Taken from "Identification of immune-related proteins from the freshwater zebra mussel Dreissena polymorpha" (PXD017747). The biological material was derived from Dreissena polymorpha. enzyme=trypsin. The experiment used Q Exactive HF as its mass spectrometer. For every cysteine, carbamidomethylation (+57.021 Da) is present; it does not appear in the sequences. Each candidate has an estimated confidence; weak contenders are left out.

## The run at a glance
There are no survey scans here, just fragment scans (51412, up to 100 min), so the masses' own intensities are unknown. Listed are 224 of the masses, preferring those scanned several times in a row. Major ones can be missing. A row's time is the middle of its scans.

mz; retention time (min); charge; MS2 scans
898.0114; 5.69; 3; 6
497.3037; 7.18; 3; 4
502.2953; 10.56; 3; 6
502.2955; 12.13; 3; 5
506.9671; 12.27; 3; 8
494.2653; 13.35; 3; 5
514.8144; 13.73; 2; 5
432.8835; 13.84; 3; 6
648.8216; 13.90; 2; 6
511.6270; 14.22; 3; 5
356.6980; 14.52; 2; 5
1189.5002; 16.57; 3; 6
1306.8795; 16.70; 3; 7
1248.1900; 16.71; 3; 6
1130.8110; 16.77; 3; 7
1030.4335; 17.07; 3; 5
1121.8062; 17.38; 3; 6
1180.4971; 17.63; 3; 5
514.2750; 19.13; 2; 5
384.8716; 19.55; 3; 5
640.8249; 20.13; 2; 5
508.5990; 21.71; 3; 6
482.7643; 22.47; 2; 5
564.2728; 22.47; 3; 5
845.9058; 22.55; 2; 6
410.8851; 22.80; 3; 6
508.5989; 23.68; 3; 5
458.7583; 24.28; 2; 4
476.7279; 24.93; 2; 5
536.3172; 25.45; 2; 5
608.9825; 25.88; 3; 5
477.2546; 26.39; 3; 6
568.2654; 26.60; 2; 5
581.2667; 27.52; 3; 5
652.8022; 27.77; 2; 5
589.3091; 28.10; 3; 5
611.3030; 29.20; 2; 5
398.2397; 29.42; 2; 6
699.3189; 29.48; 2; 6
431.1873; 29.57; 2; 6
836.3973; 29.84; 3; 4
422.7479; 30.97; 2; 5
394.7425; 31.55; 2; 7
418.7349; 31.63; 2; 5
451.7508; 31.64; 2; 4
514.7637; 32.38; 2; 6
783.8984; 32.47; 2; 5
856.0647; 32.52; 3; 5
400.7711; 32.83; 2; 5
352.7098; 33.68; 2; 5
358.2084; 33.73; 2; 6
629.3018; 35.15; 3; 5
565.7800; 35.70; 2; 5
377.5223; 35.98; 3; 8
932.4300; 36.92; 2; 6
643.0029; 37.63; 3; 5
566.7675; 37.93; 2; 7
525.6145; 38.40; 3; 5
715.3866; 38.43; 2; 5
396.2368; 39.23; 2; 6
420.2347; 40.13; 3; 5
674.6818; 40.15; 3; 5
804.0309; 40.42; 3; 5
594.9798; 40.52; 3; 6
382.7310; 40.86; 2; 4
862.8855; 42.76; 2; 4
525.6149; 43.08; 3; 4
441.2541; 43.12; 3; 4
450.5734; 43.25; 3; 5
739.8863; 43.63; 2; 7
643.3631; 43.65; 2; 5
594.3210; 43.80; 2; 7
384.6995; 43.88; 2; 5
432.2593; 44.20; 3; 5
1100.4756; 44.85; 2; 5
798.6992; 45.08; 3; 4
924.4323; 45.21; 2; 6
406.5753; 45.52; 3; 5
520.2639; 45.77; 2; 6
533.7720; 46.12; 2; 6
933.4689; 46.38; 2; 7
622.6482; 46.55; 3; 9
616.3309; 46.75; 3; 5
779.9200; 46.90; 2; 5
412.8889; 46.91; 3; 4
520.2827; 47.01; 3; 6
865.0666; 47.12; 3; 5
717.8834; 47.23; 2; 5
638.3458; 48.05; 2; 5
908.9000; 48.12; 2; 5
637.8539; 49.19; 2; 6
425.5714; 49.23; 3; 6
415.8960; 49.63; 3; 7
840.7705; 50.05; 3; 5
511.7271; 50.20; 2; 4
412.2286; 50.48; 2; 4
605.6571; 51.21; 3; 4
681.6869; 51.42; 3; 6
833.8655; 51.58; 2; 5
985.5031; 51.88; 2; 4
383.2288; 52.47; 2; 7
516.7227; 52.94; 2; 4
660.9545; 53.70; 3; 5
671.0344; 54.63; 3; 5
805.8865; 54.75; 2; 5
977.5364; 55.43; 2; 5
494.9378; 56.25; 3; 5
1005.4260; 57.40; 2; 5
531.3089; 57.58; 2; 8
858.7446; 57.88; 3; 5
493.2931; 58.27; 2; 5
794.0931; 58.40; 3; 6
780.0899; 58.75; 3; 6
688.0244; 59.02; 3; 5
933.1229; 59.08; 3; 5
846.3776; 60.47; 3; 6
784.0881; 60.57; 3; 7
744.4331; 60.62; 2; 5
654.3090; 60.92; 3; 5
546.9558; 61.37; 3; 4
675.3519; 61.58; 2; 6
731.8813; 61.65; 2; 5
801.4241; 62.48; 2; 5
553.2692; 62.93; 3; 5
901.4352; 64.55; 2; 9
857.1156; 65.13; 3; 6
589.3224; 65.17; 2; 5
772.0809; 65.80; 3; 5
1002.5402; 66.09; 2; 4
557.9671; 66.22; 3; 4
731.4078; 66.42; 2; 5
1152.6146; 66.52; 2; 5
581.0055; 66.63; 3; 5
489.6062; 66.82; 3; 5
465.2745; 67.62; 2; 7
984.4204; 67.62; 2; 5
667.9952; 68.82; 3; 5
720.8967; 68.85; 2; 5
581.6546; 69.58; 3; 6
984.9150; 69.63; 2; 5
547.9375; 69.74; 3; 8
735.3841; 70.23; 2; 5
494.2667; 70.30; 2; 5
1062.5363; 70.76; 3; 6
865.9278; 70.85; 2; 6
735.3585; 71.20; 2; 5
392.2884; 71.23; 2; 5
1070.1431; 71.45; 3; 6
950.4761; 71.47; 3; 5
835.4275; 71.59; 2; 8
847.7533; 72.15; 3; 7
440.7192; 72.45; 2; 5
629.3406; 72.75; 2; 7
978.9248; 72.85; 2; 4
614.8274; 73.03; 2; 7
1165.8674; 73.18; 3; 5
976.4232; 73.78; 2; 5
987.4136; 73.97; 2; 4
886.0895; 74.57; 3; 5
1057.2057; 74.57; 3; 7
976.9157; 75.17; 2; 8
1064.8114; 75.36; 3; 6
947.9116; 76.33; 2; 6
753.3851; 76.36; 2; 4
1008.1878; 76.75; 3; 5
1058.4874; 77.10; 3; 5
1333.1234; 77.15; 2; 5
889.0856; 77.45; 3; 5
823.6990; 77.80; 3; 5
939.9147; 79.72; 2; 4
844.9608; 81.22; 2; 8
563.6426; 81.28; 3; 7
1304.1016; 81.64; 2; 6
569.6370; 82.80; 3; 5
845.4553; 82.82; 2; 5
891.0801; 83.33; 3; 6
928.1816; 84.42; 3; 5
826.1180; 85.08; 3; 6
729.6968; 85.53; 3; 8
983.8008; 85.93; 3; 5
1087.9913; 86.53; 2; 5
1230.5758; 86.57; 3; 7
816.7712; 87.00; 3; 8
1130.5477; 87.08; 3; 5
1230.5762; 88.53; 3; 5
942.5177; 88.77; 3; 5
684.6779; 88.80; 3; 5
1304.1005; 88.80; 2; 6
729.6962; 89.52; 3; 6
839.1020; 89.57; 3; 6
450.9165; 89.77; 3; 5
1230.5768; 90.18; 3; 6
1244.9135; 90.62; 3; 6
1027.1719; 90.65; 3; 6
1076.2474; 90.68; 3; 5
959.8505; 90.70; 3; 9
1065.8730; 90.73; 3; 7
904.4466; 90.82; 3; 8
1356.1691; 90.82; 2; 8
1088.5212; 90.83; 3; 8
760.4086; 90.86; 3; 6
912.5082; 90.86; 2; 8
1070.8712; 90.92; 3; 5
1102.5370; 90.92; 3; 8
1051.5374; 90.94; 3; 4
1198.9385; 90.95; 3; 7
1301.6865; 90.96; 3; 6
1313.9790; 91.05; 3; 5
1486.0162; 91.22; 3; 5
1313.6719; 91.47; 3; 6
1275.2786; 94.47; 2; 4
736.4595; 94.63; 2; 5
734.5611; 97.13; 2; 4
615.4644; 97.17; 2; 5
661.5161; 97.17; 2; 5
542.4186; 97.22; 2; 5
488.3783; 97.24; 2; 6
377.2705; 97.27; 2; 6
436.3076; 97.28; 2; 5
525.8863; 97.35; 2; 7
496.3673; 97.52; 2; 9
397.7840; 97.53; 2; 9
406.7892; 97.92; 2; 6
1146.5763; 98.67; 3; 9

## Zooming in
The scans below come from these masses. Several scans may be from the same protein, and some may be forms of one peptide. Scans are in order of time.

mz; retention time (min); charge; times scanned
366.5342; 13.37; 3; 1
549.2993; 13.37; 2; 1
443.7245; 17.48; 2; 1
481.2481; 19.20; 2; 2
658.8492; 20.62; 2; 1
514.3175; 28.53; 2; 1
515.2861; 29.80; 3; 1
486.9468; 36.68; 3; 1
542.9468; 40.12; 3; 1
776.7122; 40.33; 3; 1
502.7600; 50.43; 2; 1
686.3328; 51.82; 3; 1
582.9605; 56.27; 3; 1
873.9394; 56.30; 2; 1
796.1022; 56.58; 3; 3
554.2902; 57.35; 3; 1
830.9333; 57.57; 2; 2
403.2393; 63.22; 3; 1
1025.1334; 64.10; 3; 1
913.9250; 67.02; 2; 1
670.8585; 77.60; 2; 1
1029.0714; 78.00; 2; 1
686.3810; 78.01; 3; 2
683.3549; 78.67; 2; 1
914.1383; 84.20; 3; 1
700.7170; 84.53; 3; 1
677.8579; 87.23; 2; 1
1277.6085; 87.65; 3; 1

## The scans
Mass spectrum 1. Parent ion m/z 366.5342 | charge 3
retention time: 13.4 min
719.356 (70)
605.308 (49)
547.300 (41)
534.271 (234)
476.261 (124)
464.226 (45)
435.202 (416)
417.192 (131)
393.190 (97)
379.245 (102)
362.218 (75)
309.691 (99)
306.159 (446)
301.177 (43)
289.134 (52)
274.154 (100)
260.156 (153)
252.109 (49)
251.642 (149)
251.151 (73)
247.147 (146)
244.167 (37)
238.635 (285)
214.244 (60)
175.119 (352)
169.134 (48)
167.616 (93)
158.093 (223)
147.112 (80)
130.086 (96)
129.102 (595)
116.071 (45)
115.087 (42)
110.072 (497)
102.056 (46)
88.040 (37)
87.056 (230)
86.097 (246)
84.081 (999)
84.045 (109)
Fragment ions: immonium E-H2O = 84.045; immonium K-NH3 = 84.081; immonium L/I = 86.097; immonium N = 87.056; immonium E = 102.056; immonium H = 110.072; y1-NH3 = 158.093; y1 = 175.119; b4-NH3++ = 238.635; b4++ = 247.147; internal-IH = 251.151; internal-HN = 252.109; b5-NH3++ = 274.154; y2-NH3 = 289.134; y2 = 306.159; b3-NH3 = 362.218; b3 = 379.245; y3-H2O = 417.192; y3 = 435.202; b4-NH3 = 476.261; y4 = 534.271; b5-NH3 = 547.300; y5 = 605.308; y6 = 719.356
Assignment: KIHNAVEMR
Est. probability: 0.99
Protein: Uncharacterized protein (DPMN_114026, A0A9D4KJ51)

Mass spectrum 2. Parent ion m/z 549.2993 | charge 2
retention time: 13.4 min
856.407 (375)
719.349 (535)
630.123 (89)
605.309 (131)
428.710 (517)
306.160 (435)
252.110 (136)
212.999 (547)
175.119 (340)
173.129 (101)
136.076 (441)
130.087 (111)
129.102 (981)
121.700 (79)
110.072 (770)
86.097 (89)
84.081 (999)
The same neutral mass as scan 1, in a different charge state and at about the same time. Recurring here: scan 1's y1, y2, y5 and y6.
Fragment ions: immonium K-NH3 = 84.081; immonium L/I = 86.097; immonium H = 110.072; y1 = 175.119; internal-HN = 252.110; y2 = 306.160; y7++ = 428.710; y5 = 605.309; y6 = 719.349; y7 = 856.407
Assignment: KIHNAVEMR
Est. probability: 0.99
Protein: Uncharacterized protein (DPMN_114026, A0A9D4KJ51)

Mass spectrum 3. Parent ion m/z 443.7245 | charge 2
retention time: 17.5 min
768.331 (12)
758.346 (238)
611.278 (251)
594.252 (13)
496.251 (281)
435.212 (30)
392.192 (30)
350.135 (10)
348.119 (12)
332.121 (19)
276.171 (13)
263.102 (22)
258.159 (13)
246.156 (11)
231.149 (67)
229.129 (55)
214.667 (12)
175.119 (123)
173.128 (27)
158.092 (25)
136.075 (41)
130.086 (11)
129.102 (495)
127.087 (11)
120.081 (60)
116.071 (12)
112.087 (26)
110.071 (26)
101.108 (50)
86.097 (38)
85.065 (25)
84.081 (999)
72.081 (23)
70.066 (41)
Fragment ions: immonium K-NH3 = 84.081; a1 = 101.108; immonium R-NH3 = 112.087; immonium F = 120.081; immonium Y = 136.075; y1-NH3 = 158.092; y1 = 175.119; y2-NH3 = 229.129; y2 = 246.156; b2-H2O = 258.159; b2 = 276.171; internal-FDS-H2O = 332.121; internal-FDS = 350.135; y3-NH3 = 392.192; parent-NH3++ = 435.212; y4 = 496.251; y5-NH3 = 594.252; y5 = 611.278; y6 = 758.346
Assignment: KFDSYAR
Est. probability: 0.99
Protein: Uncharacterized protein (DPMN_114026, A0A9D4KJ51)

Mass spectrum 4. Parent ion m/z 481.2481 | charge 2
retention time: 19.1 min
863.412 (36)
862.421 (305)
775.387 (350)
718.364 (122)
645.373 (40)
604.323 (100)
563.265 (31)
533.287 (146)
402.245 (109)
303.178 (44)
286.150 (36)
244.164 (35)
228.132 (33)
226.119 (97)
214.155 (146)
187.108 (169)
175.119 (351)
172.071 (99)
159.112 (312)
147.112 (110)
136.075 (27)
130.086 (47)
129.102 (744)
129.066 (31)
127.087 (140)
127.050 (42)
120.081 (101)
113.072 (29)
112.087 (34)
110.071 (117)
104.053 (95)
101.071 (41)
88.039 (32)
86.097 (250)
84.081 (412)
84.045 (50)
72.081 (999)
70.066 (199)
Fragment ions: immonium V = 72.081; immonium Q-NH3 = 84.045; immonium Q = 101.071; immonium M = 104.053; immonium R-NH3 = 112.087; internal-GA = 129.066; a2 = 159.112; internal-GGG = 172.071; y1 = 175.119; b2 = 187.108; b3-H2O = 226.119; internal-VQ = 228.132; y2-NH3 = 286.150; y2 = 303.178; y3 = 402.245; y4 = 533.287; y5 = 604.323; y7 = 718.364; y8 = 775.387; y9 = 862.421
Assignment: VSGGGAMVQR
Est. probability: 0.99
Protein: Uncharacterized protein (DPMN_114026, A0A9D4KJ51)

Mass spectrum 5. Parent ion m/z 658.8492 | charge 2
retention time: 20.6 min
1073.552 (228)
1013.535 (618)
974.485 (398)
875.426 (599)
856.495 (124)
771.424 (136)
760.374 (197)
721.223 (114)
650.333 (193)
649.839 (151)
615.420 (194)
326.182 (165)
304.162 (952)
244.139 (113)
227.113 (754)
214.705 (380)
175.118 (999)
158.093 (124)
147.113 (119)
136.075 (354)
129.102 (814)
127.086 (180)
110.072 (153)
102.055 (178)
Fragment ions: immonium E = 102.055; y1-NH3 = 158.093; y1 = 175.118; b2-NH3 = 227.113; b2 = 244.139; y2 = 304.162; b3-NH3 = 326.182; parent-H2O++ = 649.839; parent-NH3++ = 650.333; b7 = 771.424; y7 = 875.426; y8 = 974.485; b9 = 1013.535; y9 = 1073.552
Assignment: SRVVSQNLEER
Est. probability: 0.99
Protein: Uncharacterized protein (DPMN_114026, A0A9D4KJ51)

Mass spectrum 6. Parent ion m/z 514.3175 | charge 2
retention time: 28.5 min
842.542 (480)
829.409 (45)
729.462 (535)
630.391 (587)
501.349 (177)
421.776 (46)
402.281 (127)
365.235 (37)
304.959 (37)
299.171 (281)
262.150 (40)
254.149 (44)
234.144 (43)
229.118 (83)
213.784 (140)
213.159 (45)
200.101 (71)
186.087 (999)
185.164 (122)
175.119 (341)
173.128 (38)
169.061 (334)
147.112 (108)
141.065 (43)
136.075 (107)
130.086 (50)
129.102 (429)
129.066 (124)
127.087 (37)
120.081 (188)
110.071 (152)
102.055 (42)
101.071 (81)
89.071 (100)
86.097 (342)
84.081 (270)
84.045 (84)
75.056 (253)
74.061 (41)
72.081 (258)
Fragment ions: immonium V = 72.081; immonium E-H2O = 84.045; immonium K-NH3 = 84.081; immonium L/I = 86.097; immonium Q = 101.071; immonium E = 102.055; b2-NH3 = 169.061; y1 = 175.119; internal-LV-CO = 185.164; b2 = 186.087; internal-LV = 213.159; internal-VE = 229.118; b3 = 299.171; y6++ = 365.235; y3 = 402.281; y7++ = 421.776; y4 = 501.349; y5 = 630.391; y6 = 729.462; y7 = 842.542
Assignment: GQLVEVVKR
Est. probability: 0.99
Protein: Uncharacterized protein (DPMN_114026, A0A9D4KJ51)

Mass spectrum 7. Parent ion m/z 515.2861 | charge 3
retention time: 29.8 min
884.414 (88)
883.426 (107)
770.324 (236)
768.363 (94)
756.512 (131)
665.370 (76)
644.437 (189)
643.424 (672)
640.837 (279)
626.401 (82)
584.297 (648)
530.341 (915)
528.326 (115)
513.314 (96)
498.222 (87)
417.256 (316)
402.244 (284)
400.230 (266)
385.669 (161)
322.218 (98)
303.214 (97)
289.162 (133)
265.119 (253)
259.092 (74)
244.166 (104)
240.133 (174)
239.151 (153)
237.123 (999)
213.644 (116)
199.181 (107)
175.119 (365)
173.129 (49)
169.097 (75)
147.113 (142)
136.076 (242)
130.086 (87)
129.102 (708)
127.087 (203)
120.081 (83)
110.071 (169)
Fragment ions: b2-H2O++ = 120.081; y1-H2O = 129.102; y1-NH3 = 130.086; y1 = 147.113; b2-H2O = 239.151; b2-NH3 = 240.133; internal-EE = 259.092; y2 = 303.214; y5++ = 322.218; b7-H2O++ = 385.669; y3-NH3 = 400.230; y3 = 417.256; b4-NH3 = 498.222; y4-NH3 = 513.314; y4 = 530.341; y5-NH3 = 626.401; y5 = 643.424; y6 = 756.512; b7-H2O = 770.324
Assignment: QKEEASDILLNRK
Est. probability: 0.99
Protein: Uncharacterized protein (DPMN_114026, A0A9D4KJ51)

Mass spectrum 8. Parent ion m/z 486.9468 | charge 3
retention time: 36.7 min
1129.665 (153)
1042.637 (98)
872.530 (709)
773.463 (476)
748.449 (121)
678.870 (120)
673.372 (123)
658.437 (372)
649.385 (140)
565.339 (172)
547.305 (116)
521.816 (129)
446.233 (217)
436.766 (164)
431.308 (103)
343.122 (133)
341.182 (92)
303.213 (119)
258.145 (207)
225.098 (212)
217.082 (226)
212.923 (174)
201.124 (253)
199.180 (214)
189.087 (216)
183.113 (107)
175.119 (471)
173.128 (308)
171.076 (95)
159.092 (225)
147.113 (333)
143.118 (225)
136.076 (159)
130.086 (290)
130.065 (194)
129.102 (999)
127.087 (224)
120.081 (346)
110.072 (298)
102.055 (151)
Fragment ions: immonium E = 102.055; a2 = 173.128; y1 = 175.119; b2-H2O = 183.113; b2 = 201.124; internal-SGI = 258.145; y2 = 303.213; y3 = 431.308; y7++ = 436.766; y9++ = 521.816; y10++ = 565.339; y5 = 658.437; y12++ = 673.372; y6 = 773.463; y7 = 872.530; y9 = 1042.637; y10 = 1129.665
Assignment: ISESGIVDNLKKR
Est. probability: 0.99
Protein: Uncharacterized protein (DPMN_114026, A0A9D4KJ51)

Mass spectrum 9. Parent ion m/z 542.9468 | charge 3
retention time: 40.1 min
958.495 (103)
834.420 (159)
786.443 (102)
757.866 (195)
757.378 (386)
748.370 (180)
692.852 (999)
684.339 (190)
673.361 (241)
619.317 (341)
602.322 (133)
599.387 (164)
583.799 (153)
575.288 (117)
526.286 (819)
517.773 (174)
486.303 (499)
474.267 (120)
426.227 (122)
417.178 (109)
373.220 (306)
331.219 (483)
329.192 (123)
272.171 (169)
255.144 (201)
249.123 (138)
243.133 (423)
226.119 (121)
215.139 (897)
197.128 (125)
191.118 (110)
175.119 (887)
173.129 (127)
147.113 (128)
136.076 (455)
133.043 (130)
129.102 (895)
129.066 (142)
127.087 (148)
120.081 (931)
Fragment ions: immonium F = 120.081; immonium Y = 136.076; y1 = 175.119; a2 = 215.139; b2 = 243.133; y2 = 331.219; y6++ = 426.227; y8-NH3++ = 517.773; y8++ = 526.286; y9-NH3++ = 575.288; y9++ = 583.799; y10++ = 619.317; y11-NH3++ = 684.339; y11++ = 692.852; y12-H2O++ = 748.370; y12++ = 757.378; y6-NH3 = 834.420
Assignment: IEFADTVNKYDRR
Est. probability: 0.99
Protein: Uncharacterized protein (DPMN_114026, A0A9D4KJ51)
Probable second peptide in the scan: GAGDLAQAVER (2+), giving b2 = 129.066; y4 = 474.267; y5 = 602.322; y6 = 673.361; y7 = 786.443; y9 = 958.495

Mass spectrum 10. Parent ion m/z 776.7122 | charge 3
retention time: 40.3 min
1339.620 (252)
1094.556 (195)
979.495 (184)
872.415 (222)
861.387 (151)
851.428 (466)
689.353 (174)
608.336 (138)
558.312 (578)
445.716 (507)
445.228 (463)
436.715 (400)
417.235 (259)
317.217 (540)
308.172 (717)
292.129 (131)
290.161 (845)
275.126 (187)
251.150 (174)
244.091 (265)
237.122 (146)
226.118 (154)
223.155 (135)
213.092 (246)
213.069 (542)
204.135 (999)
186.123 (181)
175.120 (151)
Fragment ions: y2-H2O = 186.123; y2 = 204.135; internal-IH-CO = 223.155; internal-DQ = 244.091; internal-IH = 251.150; internal-HH = 275.126; b3-H2O = 290.161; internal-QY = 292.129; b3 = 308.172; y3 = 317.217; a4 = 417.235; b8-H2O++ = 436.715; b4 = 445.228; b8++ = 445.716; b5 = 558.312; y5 = 608.336; b6 = 689.353; y7 = 851.428; b8-H2O = 872.415; y9 = 1094.556; y11 = 1339.620
Assignment: GIHHLMNSVNMDKDQYQLGK
Est. probability: 0.99
Protein: Uncharacterized protein (DPMN_114026, A0A9D4KJ51)

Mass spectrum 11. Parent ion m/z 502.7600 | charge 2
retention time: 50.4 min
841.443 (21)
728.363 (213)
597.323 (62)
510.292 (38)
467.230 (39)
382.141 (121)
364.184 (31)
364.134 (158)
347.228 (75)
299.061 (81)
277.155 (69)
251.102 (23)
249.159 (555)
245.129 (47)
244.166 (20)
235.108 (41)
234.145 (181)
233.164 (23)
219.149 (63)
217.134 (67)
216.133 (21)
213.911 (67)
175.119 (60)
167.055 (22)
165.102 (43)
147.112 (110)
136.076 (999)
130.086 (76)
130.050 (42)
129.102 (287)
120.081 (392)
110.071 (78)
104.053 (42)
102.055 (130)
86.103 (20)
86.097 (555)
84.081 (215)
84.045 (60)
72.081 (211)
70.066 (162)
Fragment ions: immonium K-NH3 = 84.081; immonium L/I = 86.097; immonium M = 104.053; y1-H2O = 129.102; y1-NH3 = 130.086; immonium Y = 136.076; y1 = 147.112; y2-H2O = 216.133; y2 = 234.145; internal-IM = 245.129; a2 = 249.159; internal-SY = 251.102; b2 = 277.155; y3 = 347.228; internal-MSY-H2O = 364.134; internal-SYI = 364.184; internal-MSY = 382.141; y4 = 510.292; y5 = 597.323; y6 = 728.363; y7 = 841.443
Assignment: YIMSYISK
Est. probability: 0.99
Protein: Uncharacterized protein (DPMN_114026, A0A9D4KJ51)

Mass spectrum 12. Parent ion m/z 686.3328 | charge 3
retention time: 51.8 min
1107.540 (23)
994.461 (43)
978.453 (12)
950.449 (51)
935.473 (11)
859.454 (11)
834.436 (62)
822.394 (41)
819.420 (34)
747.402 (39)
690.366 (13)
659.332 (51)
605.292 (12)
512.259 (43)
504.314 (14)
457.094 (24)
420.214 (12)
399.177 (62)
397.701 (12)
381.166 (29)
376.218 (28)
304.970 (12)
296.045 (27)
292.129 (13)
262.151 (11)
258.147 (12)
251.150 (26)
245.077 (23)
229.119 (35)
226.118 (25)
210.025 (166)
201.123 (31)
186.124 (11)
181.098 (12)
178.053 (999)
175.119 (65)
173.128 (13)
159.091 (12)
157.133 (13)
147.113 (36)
Fragment ions: y1 = 147.113; y2-NH3 = 258.147; y3 = 376.218; b3-H2O = 381.166; b3 = 399.177; y4 = 504.314; b4 = 512.259; b5 = 659.332; y6 = 690.366; y7 = 747.402; b6 = 822.394; y8 = 834.436; b7 = 950.449; y9 = 994.461; y10 = 1107.540
Assignment: NFHIFYQLCSGADKTQK
Est. probability: 0.99
Protein: Uncharacterized protein (DPMN_114026, A0A9D4KJ51)

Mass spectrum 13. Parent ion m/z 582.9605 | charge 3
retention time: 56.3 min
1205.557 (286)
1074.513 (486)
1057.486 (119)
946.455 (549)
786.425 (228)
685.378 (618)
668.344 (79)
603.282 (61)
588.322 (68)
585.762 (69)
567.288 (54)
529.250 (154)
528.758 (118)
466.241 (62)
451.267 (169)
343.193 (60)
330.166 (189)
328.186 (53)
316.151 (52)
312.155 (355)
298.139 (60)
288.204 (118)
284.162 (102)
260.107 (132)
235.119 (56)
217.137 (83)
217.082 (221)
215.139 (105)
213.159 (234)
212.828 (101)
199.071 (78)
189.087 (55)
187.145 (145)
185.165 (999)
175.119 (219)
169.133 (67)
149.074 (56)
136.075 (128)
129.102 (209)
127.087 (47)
Fragment ions: immonium Y = 136.075; y1 = 175.119; a2 = 185.165; internal-TL-CO = 187.145; internal-DT-CO = 189.087; internal-DT-H2O = 199.071; b2 = 213.159; internal-TL = 215.139; internal-DT = 217.082; internal-PH = 235.119; internal-MQ = 260.107; y2 = 288.204; internal-VDT-H2O = 298.139; internal-DTL-H2O = 312.155; internal-VDT = 316.151; b3 = 328.186; internal-DTL = 330.166; y5++ = 343.193; y3 = 451.267; y8-H2O++ = 528.758; y8-NH3++ = 529.250; y4 = 588.322; y9++ = 603.282; y5 = 685.378; y6 = 786.425; y7 = 946.455; y8-NH3 = 1057.486; y8 = 1074.513; y9 = 1205.557
Assignment: LVDTLMQCTPHYIR
Est. probability: 0.99
Protein: Uncharacterized protein (DPMN_114026, A0A9D4KJ51)

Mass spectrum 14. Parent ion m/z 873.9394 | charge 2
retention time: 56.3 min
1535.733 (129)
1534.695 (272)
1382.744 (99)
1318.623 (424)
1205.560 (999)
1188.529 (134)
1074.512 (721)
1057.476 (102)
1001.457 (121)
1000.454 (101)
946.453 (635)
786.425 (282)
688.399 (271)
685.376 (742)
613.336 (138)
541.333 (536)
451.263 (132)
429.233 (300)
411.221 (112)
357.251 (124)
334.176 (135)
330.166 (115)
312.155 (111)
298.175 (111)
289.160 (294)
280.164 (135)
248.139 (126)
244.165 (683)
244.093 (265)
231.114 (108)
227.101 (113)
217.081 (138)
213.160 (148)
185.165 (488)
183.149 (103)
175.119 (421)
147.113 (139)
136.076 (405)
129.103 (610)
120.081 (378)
Same neutral mass as scan 13, at another charge and at about the same time. The peaks in common include scan 13's b2, y1, y3, y5, y6, y7, y8 and y9.
Fragment ions: immonium Y = 136.076; y1 = 175.119; a2 = 185.165; b2 = 213.160; internal-DT = 217.081; internal-DTL-H2O = 312.155; internal-DTL = 330.166; b4-H2O = 411.221; b4 = 429.233; y3 = 451.263; y5 = 685.376; y6 = 786.425; y7 = 946.453; y8-NH3 = 1057.476; y8 = 1074.512; y9-NH3 = 1188.529; y9 = 1205.560; y10 = 1318.623; y12 = 1534.695
Assignment: LVDTLMQCTPHYIR
Est. probability: 0.99
Protein: Uncharacterized protein (DPMN_114026, A0A9D4KJ51)

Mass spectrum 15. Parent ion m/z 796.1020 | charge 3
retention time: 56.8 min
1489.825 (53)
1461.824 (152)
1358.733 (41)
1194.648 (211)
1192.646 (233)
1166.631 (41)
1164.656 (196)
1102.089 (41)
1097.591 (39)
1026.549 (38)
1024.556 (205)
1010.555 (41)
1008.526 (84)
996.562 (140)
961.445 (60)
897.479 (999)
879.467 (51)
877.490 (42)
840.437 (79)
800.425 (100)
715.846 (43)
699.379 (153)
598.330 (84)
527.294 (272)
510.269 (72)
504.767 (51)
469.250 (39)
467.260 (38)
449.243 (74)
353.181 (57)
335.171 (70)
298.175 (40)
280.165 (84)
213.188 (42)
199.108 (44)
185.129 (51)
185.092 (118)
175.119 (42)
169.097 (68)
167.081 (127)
Fragment ions: internal-PS-H2O = 167.081; internal-AP = 169.097; y1 = 175.119; internal-PS = 185.092; b2 = 185.129; internal-PT = 199.108; internal-PSI-H2O = 280.165; internal-PSI = 298.175; internal-PAPS = 353.181; y9++ = 449.243; y5-NH3 = 510.269; y5 = 527.294; y6 = 598.330; y7 = 699.379; y8 = 800.425; b9 = 877.490; y9-H2O = 879.467; y9 = 897.479; a10 = 996.562; y10 = 1010.555; b10 = 1024.556; y11 = 1097.591; a12 = 1164.656; b12 = 1192.646; y12 = 1194.648; a15 = 1461.824; b15 = 1489.825
Assignment: IAPSRPAPSFPAPSIPTTAPPSAR
Est. probability: 0.99
Protein: Uncharacterized protein (DPMN_114026, A0A9D4KJ51)

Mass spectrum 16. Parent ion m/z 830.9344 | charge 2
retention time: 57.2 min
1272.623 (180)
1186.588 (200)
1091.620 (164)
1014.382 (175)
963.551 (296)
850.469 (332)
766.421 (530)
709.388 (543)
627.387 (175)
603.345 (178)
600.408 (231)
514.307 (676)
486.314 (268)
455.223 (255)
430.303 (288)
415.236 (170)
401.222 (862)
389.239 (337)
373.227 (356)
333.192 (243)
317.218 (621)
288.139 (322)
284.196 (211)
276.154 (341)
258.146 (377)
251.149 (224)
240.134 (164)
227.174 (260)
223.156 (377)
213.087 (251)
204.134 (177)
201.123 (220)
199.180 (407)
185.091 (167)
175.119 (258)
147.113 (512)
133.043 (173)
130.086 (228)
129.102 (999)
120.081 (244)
Fragment ions: immonium F = 120.081; y1-H2O = 129.102; y1-NH3 = 130.086; y1 = 147.113; y2-H2O = 258.146; y2 = 276.154; y3 = 389.239; internal-PDGGK = 455.223; y11++ = 603.345; y13++ = 709.388; y7 = 850.469; y8 = 963.551; b13 = 1272.623
Assignment: GGEPDGGKISNFLLEK
Est. probability: 0.90
Protein: Uncharacterized protein (DPMN_114026, A0A9D4KJ51)

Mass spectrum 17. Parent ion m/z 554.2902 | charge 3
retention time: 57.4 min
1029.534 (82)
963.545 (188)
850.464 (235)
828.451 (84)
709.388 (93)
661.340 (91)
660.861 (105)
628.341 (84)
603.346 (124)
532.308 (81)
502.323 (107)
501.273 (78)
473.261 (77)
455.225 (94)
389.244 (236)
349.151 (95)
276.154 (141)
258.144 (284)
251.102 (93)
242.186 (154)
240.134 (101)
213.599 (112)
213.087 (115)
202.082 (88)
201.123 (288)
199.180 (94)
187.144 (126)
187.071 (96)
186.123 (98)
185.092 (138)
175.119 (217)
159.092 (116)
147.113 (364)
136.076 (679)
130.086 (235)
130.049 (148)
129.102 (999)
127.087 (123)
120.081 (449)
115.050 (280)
The same neutral mass as scan 16, in a different charge state and at about the same time. The peaks in common include scan 16's y1, y2, y3, y7, y8, y11++ and y13++.
Fragment ions: b2 = 115.050; immonium F = 120.081; y1-H2O = 129.102; y1-NH3 = 130.086; y1 = 147.113; y2-H2O = 258.144; y2 = 276.154; internal-SNF = 349.151; y3 = 389.244; internal-PDGGK = 455.225; y13+++ = 473.261; y4 = 502.323; y11++ = 603.346; y12++ = 660.861; y13++ = 709.388; y7 = 850.464; y8 = 963.545
Assignment: GGEPDGGKISNFLLEK
Est. probability: 0.99
Protein: Uncharacterized protein (DPMN_114026, A0A9D4KJ51)

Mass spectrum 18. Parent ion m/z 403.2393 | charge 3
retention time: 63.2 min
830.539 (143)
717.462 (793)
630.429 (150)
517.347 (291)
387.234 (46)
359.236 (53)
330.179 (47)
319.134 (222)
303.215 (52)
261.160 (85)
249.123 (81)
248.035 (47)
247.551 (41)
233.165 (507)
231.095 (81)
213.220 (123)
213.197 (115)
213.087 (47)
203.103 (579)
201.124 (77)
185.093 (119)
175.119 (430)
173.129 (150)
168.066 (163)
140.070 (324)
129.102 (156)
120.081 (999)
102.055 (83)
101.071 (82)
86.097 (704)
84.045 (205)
Fragment ions: immonium E-H2O = 84.045; immonium L/I = 86.097; immonium E = 102.055; immonium F = 120.081; internal-LS-CO = 173.129; y1 = 175.119; internal-LS = 201.124; a2 = 203.103; b2-H2O = 213.087; b2 = 231.095; internal-FL-CO = 233.165; internal-FL = 261.160; y2 = 303.215; y6++ = 359.236; y3-NH3 = 387.234; y4 = 517.347; y5 = 630.429; y6 = 717.462; y7 = 830.539
Assignment: TEFLSLLTKR
Est. probability: 0.99
Protein: Uncharacterized protein (DPMN_114026, A0A9D4KJ51)

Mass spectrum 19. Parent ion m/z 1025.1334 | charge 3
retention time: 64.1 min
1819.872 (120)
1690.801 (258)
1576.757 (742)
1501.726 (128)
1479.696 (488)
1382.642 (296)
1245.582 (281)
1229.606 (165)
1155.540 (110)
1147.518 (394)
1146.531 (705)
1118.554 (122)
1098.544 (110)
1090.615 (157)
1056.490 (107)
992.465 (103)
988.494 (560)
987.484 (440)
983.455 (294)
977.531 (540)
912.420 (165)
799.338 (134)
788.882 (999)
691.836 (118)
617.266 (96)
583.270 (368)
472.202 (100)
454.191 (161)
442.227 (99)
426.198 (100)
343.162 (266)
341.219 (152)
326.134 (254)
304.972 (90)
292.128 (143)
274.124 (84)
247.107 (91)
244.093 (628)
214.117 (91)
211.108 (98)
Fragment ions: b2-H2O = 211.108; internal-DQ = 244.093; internal-QY = 292.128; b3-H2O = 326.134; internal-VDQ = 343.162; b4-H2O = 454.191; b4 = 472.202; y4 = 583.270; b5-H2O = 617.266; y11++ = 691.836; y13++ = 788.882; y6 = 799.338; y7 = 912.420; y8 = 983.455; y9 = 1146.531; y20++ = 1155.540; y10 = 1245.582; y11 = 1382.642; y12 = 1479.696; y13 = 1576.757; y14 = 1690.801; y15 = 1819.872
Assignment: EVDQYQGAAQYENPPHVYALTDNMYR as its M+1 isotope
Est. probability: 0.98
Protein: Uncharacterized protein (DPMN_114026, A0A9D4KJ51)

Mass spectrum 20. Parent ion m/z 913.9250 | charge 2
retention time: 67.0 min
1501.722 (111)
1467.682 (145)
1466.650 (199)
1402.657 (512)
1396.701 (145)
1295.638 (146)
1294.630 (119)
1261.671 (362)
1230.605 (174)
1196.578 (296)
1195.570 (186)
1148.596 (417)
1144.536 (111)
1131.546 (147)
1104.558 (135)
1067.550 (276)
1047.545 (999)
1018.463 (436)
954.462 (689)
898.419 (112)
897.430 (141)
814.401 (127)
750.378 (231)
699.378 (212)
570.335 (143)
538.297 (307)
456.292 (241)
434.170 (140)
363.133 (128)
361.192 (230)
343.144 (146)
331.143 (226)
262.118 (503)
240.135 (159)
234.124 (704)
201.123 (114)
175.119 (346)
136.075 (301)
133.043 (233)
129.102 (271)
Fragment ions: immonium Y = 136.075; y1 = 175.119; a2 = 234.124; b2 = 262.118; b3 = 361.192; y4 = 456.292; y5 = 570.335; y6 = 699.378; y7 = 814.401; y9-CH4SO = 954.462; y9 = 1018.463; y10-CH4SO = 1067.550; y10 = 1131.546; y11-CH4SO = 1230.605; y13-CH4SO = 1402.657; y13 = 1466.650; y14-CH4SO = 1501.722
Assignment: NFVGDYIGM(ox)DENPALR
Est. probability: 0.99
Protein: Uncharacterized protein (DPMN_114026, A0A9D4KJ51)
Probable second peptide in the scan: TNM(ox)AMLTPSIPDYTVR (2+), giving b3 = 363.133; b4 = 434.170; y4 = 538.297; y6 = 750.378; y9 = 1047.545; y10 = 1148.596; y11 = 1261.671

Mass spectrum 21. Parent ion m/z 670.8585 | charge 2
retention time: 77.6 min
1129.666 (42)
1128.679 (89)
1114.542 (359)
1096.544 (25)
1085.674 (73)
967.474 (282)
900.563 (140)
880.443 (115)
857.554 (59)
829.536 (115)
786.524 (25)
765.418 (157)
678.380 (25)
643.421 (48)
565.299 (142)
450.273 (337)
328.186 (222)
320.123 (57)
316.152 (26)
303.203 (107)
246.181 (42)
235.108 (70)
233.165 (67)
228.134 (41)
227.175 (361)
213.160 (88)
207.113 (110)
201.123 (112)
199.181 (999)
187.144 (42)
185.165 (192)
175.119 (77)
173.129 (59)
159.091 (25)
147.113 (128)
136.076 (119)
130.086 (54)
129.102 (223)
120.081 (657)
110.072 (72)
Fragment ions: immonium F = 120.081; y1-H2O = 129.102; y1-NH3 = 130.086; y1 = 147.113; internal-SI-CO = 173.129; a2 = 199.181; internal-SI = 201.123; internal-FS-CO = 207.113; b2 = 227.175; internal-FS = 235.108; y2 = 246.181; y3 = 303.203; internal-DSI = 316.152; internal-DFG = 320.123; y4 = 450.273; y5 = 565.299; y6 = 678.380; y7 = 765.418; y8 = 880.443; y9 = 967.474; y10 = 1114.542
Assignment: LIFSDSIDFGVK
Est. probability: 0.99
Protein: Uncharacterized protein (DPMN_114026, A0A9D4KJ51)

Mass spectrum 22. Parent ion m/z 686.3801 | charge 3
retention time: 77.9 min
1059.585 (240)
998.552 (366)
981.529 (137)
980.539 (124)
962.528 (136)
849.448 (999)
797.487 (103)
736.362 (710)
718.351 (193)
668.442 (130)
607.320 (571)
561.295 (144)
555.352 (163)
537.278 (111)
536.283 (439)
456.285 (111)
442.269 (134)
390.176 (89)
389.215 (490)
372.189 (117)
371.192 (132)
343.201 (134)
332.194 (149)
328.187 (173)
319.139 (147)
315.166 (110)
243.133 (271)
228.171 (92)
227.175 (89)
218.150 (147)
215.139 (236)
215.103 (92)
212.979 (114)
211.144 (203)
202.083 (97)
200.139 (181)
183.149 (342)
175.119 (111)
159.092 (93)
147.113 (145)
Fragment ions: y1 = 147.113; y2-H2O = 200.139; internal-SN = 202.083; b2-NH3 = 211.144; internal-DV = 215.103; internal-LE-CO = 215.139; y2 = 218.150; internal-IL = 227.175; b2 = 228.171; internal-LE = 243.133; y3-NH3 = 315.166; internal-FGN = 319.139; internal-DVI = 328.187; y3 = 332.194; b3 = 343.201; y4-NH3 = 372.189; y4 = 389.215; internal-AFGN = 390.176; b4 = 442.269; internal-KDVI = 456.285; y5 = 536.283; b5 = 555.352; y6 = 607.320; y7-H2O = 718.351; y7 = 736.362; y8 = 849.448; y9 = 962.528; b9-H2O = 980.539; b9-NH3 = 981.529; b9 = 998.552; y10 = 1059.585
Assignment: VKDVILESNPLLEAFGNAK
Est. probability: 0.99
Protein: Uncharacterized protein (DPMN_114026, A0A9D4KJ51)

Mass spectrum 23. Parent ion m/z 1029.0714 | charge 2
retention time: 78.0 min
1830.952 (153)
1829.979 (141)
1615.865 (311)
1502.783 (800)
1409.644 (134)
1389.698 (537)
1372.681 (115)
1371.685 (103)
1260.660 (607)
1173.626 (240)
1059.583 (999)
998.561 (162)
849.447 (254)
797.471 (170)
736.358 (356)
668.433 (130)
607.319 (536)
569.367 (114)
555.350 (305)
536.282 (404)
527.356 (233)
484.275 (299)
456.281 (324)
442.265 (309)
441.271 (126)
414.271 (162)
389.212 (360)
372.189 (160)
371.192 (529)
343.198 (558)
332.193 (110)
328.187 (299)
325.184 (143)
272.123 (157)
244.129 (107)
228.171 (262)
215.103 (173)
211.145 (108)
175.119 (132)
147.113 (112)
The same neutral mass as scan 22, in a different charge state and at about the same time. The peaks in common include scan 22's y1, y3, y4, y5, y6, y7, y8 and y10.
Fragment ions: y1 = 147.113; b2-NH3 = 211.145; internal-DV = 215.103; b2 = 228.171; internal-KD = 244.129; b3-H2O = 325.184; internal-DVI = 328.187; y3 = 332.193; b3 = 343.198; y4-NH3 = 372.189; y4 = 389.212; a4 = 414.271; internal-DVIL = 441.271; b4 = 442.265; internal-KDVI = 456.281; a5 = 527.356; y5 = 536.282; b5 = 555.350; y6 = 607.319; b6 = 668.433; y7 = 736.358; b7 = 797.471; y8 = 849.447; b9 = 998.561; y10 = 1059.583; y11 = 1173.626; y12 = 1260.660; y13-H2O = 1371.685; y13-NH3 = 1372.681; y13 = 1389.698; y14 = 1502.783; y15 = 1615.865; y17 = 1829.979
Assignment: VKDVILESNPLLEAFGNAK
Est. probability: 0.99
Protein: Uncharacterized protein (DPMN_114026, A0A9D4KJ51)

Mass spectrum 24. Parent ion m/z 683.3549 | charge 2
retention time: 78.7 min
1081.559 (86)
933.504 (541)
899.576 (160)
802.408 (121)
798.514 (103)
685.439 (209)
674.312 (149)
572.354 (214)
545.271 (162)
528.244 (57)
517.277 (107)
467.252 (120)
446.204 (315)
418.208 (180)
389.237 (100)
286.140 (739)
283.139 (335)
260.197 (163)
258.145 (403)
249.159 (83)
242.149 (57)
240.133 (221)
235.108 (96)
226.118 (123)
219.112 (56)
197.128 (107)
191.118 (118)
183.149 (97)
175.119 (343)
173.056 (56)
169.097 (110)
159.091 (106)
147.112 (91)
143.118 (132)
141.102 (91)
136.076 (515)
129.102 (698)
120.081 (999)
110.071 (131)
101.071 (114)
Fragment ions: immonium F = 120.081; immonium Y = 136.076; internal-PA-CO = 141.102; internal-PA = 169.097; b2 = 173.056; a3 = 258.145; y2 = 260.197; internal-PAN = 283.139; b3 = 286.140; y3 = 389.237; internal-PANY = 446.204; y8++ = 467.252; internal-PANYV = 545.271; internal-PANYVE = 674.312; y8 = 933.504
Assignment: DGLFPANYVEKI
Est. probability: 0.90
Protein: Uncharacterized protein (DPMN_114026, A0A9D4KJ51)

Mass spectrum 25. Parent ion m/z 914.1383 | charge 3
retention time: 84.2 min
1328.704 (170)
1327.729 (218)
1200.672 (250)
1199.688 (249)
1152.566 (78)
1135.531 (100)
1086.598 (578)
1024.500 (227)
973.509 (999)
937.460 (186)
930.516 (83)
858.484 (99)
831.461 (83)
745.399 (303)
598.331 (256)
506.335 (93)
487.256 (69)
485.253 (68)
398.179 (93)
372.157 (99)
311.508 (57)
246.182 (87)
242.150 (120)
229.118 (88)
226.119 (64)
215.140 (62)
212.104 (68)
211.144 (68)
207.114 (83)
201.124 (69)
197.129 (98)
Fragment ions: internal-ID-CO = 201.124; internal-ID = 229.118; internal-IQ = 242.150; y2 = 246.182; b4 = 485.253; b8++ = 487.256; y4 = 506.335; b5 = 598.331; b6 = 745.399; b7 = 858.484; y8 = 937.460; b8 = 973.509; y9 = 1024.500; b9 = 1086.598; y10-NH3 = 1135.531; y10 = 1152.566; b10 = 1199.688; b11 = 1327.729
Assignment: NRDVLFIDLIQLM(ox)QSSDNDFIVK as its M+1 isotope
Est. probability: 0.95
Protein: Uncharacterized protein (DPMN_114026, A0A9D4KJ51)

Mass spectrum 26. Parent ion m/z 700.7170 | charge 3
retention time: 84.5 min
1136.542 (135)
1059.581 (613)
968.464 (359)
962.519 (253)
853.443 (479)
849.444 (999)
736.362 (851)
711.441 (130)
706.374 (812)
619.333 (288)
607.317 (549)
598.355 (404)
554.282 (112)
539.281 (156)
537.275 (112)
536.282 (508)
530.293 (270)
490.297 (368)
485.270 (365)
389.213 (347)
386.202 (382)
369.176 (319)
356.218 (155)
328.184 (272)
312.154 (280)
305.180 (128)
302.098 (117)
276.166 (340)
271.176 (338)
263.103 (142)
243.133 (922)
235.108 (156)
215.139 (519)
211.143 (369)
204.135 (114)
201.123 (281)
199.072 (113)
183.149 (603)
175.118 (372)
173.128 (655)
Against scan 23, the neutral mass is about 43.00 Da heavier. Recurring here: that scan's y4, y5, y6, y7, y8 and y10. Moved by the same mass: scan 23's b2 to 271.176, b3 to 386.202, b4 to 485.270, b5 to 598.355, b6 to 711.441.
Fragment ions: internal-PL-CO = 183.149; y2-NH3 = 201.123; internal-PL = 211.143; internal-LE-CO = 215.139; internal-LE = 243.133; b2 = 271.176; internal-DVI = 328.184; internal-ILE = 356.218; b3-NH3 = 369.176; b3 = 386.202; y4 = 389.213; b4 = 485.270; y10++ = 530.293; y5 = 536.282; b5 = 598.355; y6 = 607.317; b6 = 711.441; y7 = 736.362; y8 = 849.444; y9 = 962.519; y10 = 1059.581
Assignment: VK(carb)DVILESNPLLEAFGNAK
Est. probability: 0.85
Lower-ranked matches: (carb)-VKDVILESNPLLEAFGNAK (0.05)
The fragments leave the site open.
Protein: Uncharacterized protein (DPMN_114026, A0A9D4KJ51)

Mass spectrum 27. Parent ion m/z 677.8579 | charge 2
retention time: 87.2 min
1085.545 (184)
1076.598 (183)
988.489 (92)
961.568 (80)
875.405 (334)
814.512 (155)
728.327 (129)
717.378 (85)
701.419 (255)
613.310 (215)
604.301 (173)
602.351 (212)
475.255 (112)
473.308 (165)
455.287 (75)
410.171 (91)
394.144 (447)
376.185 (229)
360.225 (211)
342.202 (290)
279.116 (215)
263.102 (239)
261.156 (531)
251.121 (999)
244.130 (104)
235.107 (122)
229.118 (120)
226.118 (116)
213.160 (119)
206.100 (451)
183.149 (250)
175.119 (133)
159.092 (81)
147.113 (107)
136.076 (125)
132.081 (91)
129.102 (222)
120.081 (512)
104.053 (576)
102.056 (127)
Fragment ions: immonium E = 102.056; immonium M = 104.053; immonium F = 120.081; y1-H2O = 129.102; y1 = 147.113; internal-LV = 213.160; internal-VE = 229.118; internal-FD-CO = 235.107; y2-NH3 = 244.130; a2 = 251.121; y2 = 261.156; internal-FD = 263.102; b2 = 279.116; internal-LVE = 342.202; y3 = 360.225; internal-DFL = 376.185; b3 = 394.144; internal-FDF = 410.171; internal-LVEL = 455.287; y4 = 473.308; internal-DFLV = 475.255; y5 = 602.351; y6 = 701.419; y8 = 961.568; y9 = 1076.598
Assignment: MFDFLVELVNK
Est. probability: 0.99
Protein: Uncharacterized protein (DPMN_114026, A0A9D4KJ51)

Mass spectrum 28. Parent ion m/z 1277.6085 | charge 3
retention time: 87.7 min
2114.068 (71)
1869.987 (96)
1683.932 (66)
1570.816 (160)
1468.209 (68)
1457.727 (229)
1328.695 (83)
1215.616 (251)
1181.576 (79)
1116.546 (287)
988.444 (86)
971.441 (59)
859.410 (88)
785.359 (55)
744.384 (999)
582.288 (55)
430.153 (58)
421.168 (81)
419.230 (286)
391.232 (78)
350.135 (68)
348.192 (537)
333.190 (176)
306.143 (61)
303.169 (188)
Fragment ions: y2 = 333.190; b3 = 348.192; internal-AYD = 350.135; a4 = 391.232; b4 = 419.230; b5 = 582.288; y6 = 744.384; y7 = 859.410; y8-NH3 = 971.441; y8 = 988.444; y9 = 1116.546; y20++ = 1181.576; y10 = 1215.616; y11 = 1328.695; y12 = 1457.727; y25++ = 1468.209; y13 = 1570.816; y14 = 1683.932; y16 = 1869.987; y18 = 2114.068
Assignment: ALYAYDAQDTDELTFN(deam)EGEIIEIVKEDPAGWWK
Est. probability: 0.50
Lower-ranked matches: ALYAYDAQDTDELTFNEGEIIEIVKEDPAGWWK as its M+1 isotope (0.40)
The 1 Da shift has two readings: isotope or deamidation.
Protein: Uncharacterized protein (DPMN_114026, A0A9D4KJ51)

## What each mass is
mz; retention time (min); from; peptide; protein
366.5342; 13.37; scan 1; KIHNAVEMR; Uncharacterized protein (A0A9D4KJ51)
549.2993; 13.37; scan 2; KIHNAVEMR; Uncharacterized protein (A0A9D4KJ51)
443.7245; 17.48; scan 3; KFDSYAR; Uncharacterized protein (A0A9D4KJ51)
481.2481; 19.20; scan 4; VSGGGAMVQR; Uncharacterized protein (A0A9D4KJ51)
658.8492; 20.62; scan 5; SRVVSQNLEER; Uncharacterized protein (A0A9D4KJ51)
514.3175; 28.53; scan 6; GQLVEVVKR; Uncharacterized protein (A0A9D4KJ51)
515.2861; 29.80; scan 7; QKEEASDILLNRK; Uncharacterized protein (A0A9D4KJ51)
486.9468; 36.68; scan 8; ISESGIVDNLKKR; Uncharacterized protein (A0A9D4KJ51)
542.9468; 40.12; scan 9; IEFADTVNKYDRR; Uncharacterized protein (A0A9D4KJ51)
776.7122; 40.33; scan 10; GIHHLMNSVNMDKDQYQLGK; Uncharacterized protein (A0A9D4KJ51)
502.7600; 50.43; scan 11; YIMSYISK; Uncharacterized protein (A0A9D4KJ51)
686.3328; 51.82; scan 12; NFHIFYQLCSGADKTQK; Uncharacterized protein (A0A9D4KJ51)
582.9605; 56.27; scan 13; LVDTLMQCTPHYIR; Uncharacterized protein (A0A9D4KJ51)
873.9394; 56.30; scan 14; LVDTLMQCTPHYIR; Uncharacterized protein (A0A9D4KJ51)
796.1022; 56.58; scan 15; IAPSRPAPSFPAPSIPTTAPPSAR; Uncharacterized protein (A0A9D4KJ51)
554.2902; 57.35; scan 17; GGEPDGGKISNFLLEK; Uncharacterized protein (A0A9D4KJ51)
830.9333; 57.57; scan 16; GGEPDGGKISNFLLEK; Uncharacterized protein (A0A9D4KJ51)
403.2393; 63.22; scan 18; TEFLSLLTKR; Uncharacterized protein (A0A9D4KJ51)
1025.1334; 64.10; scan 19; EVDQYQGAAQYENPPHVYALTDNMYR as its M+1 isotope; Uncharacterized protein (A0A9D4KJ51)
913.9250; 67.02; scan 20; NFVGDYIGM(ox)DENPALR; Uncharacterized protein (A0A9D4KJ51)
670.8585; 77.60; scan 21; LIFSDSIDFGVK; Uncharacterized protein (A0A9D4KJ51)
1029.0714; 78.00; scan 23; VKDVILESNPLLEAFGNAK; Uncharacterized protein (A0A9D4KJ51)
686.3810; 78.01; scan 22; VKDVILESNPLLEAFGNAK; Uncharacterized protein (A0A9D4KJ51)
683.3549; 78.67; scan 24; DGLFPANYVEKI; Uncharacterized protein (A0A9D4KJ51)
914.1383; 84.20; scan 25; NRDVLFIDLIQLM(ox)QSSDNDFIVK as its M+1 isotope; Uncharacterized protein (A0A9D4KJ51)
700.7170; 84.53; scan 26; VK(carb)DVILESNPLLEAFGNAK (site uncertain); Uncharacterized protein (A0A9D4KJ51)
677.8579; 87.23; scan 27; MFDFLVELVNK; Uncharacterized protein (A0A9D4KJ51)
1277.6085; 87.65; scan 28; ALYAYDAQDTDELTFN(deam)EGEIIEIVKEDPAGWWK (uncertain); Uncharacterized protein (A0A9D4KJ51)

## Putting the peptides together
- Scans 1, 2, 3, 4, 5, 6, 7, 8, 9, 10, 11, 12, 13, 14, 15, 16, 17, 18, 19, 20, 21, 22, 23, 24, 25, 26, 27 and 28: 23 peptides of Uncharacterized protein (DPMN_114026, A0A9D4KJ51). These scans cover residues 7-19, 49-74, 101-137, 158-201, 340-350, 498-520, 548-561, 630-649, 670-676, 694-706, 716-731, 740-752, 782-790, 828-837, 848-859, 924-947, 972-980, 1035-1067 and 1074-1085 of its 1085 residues.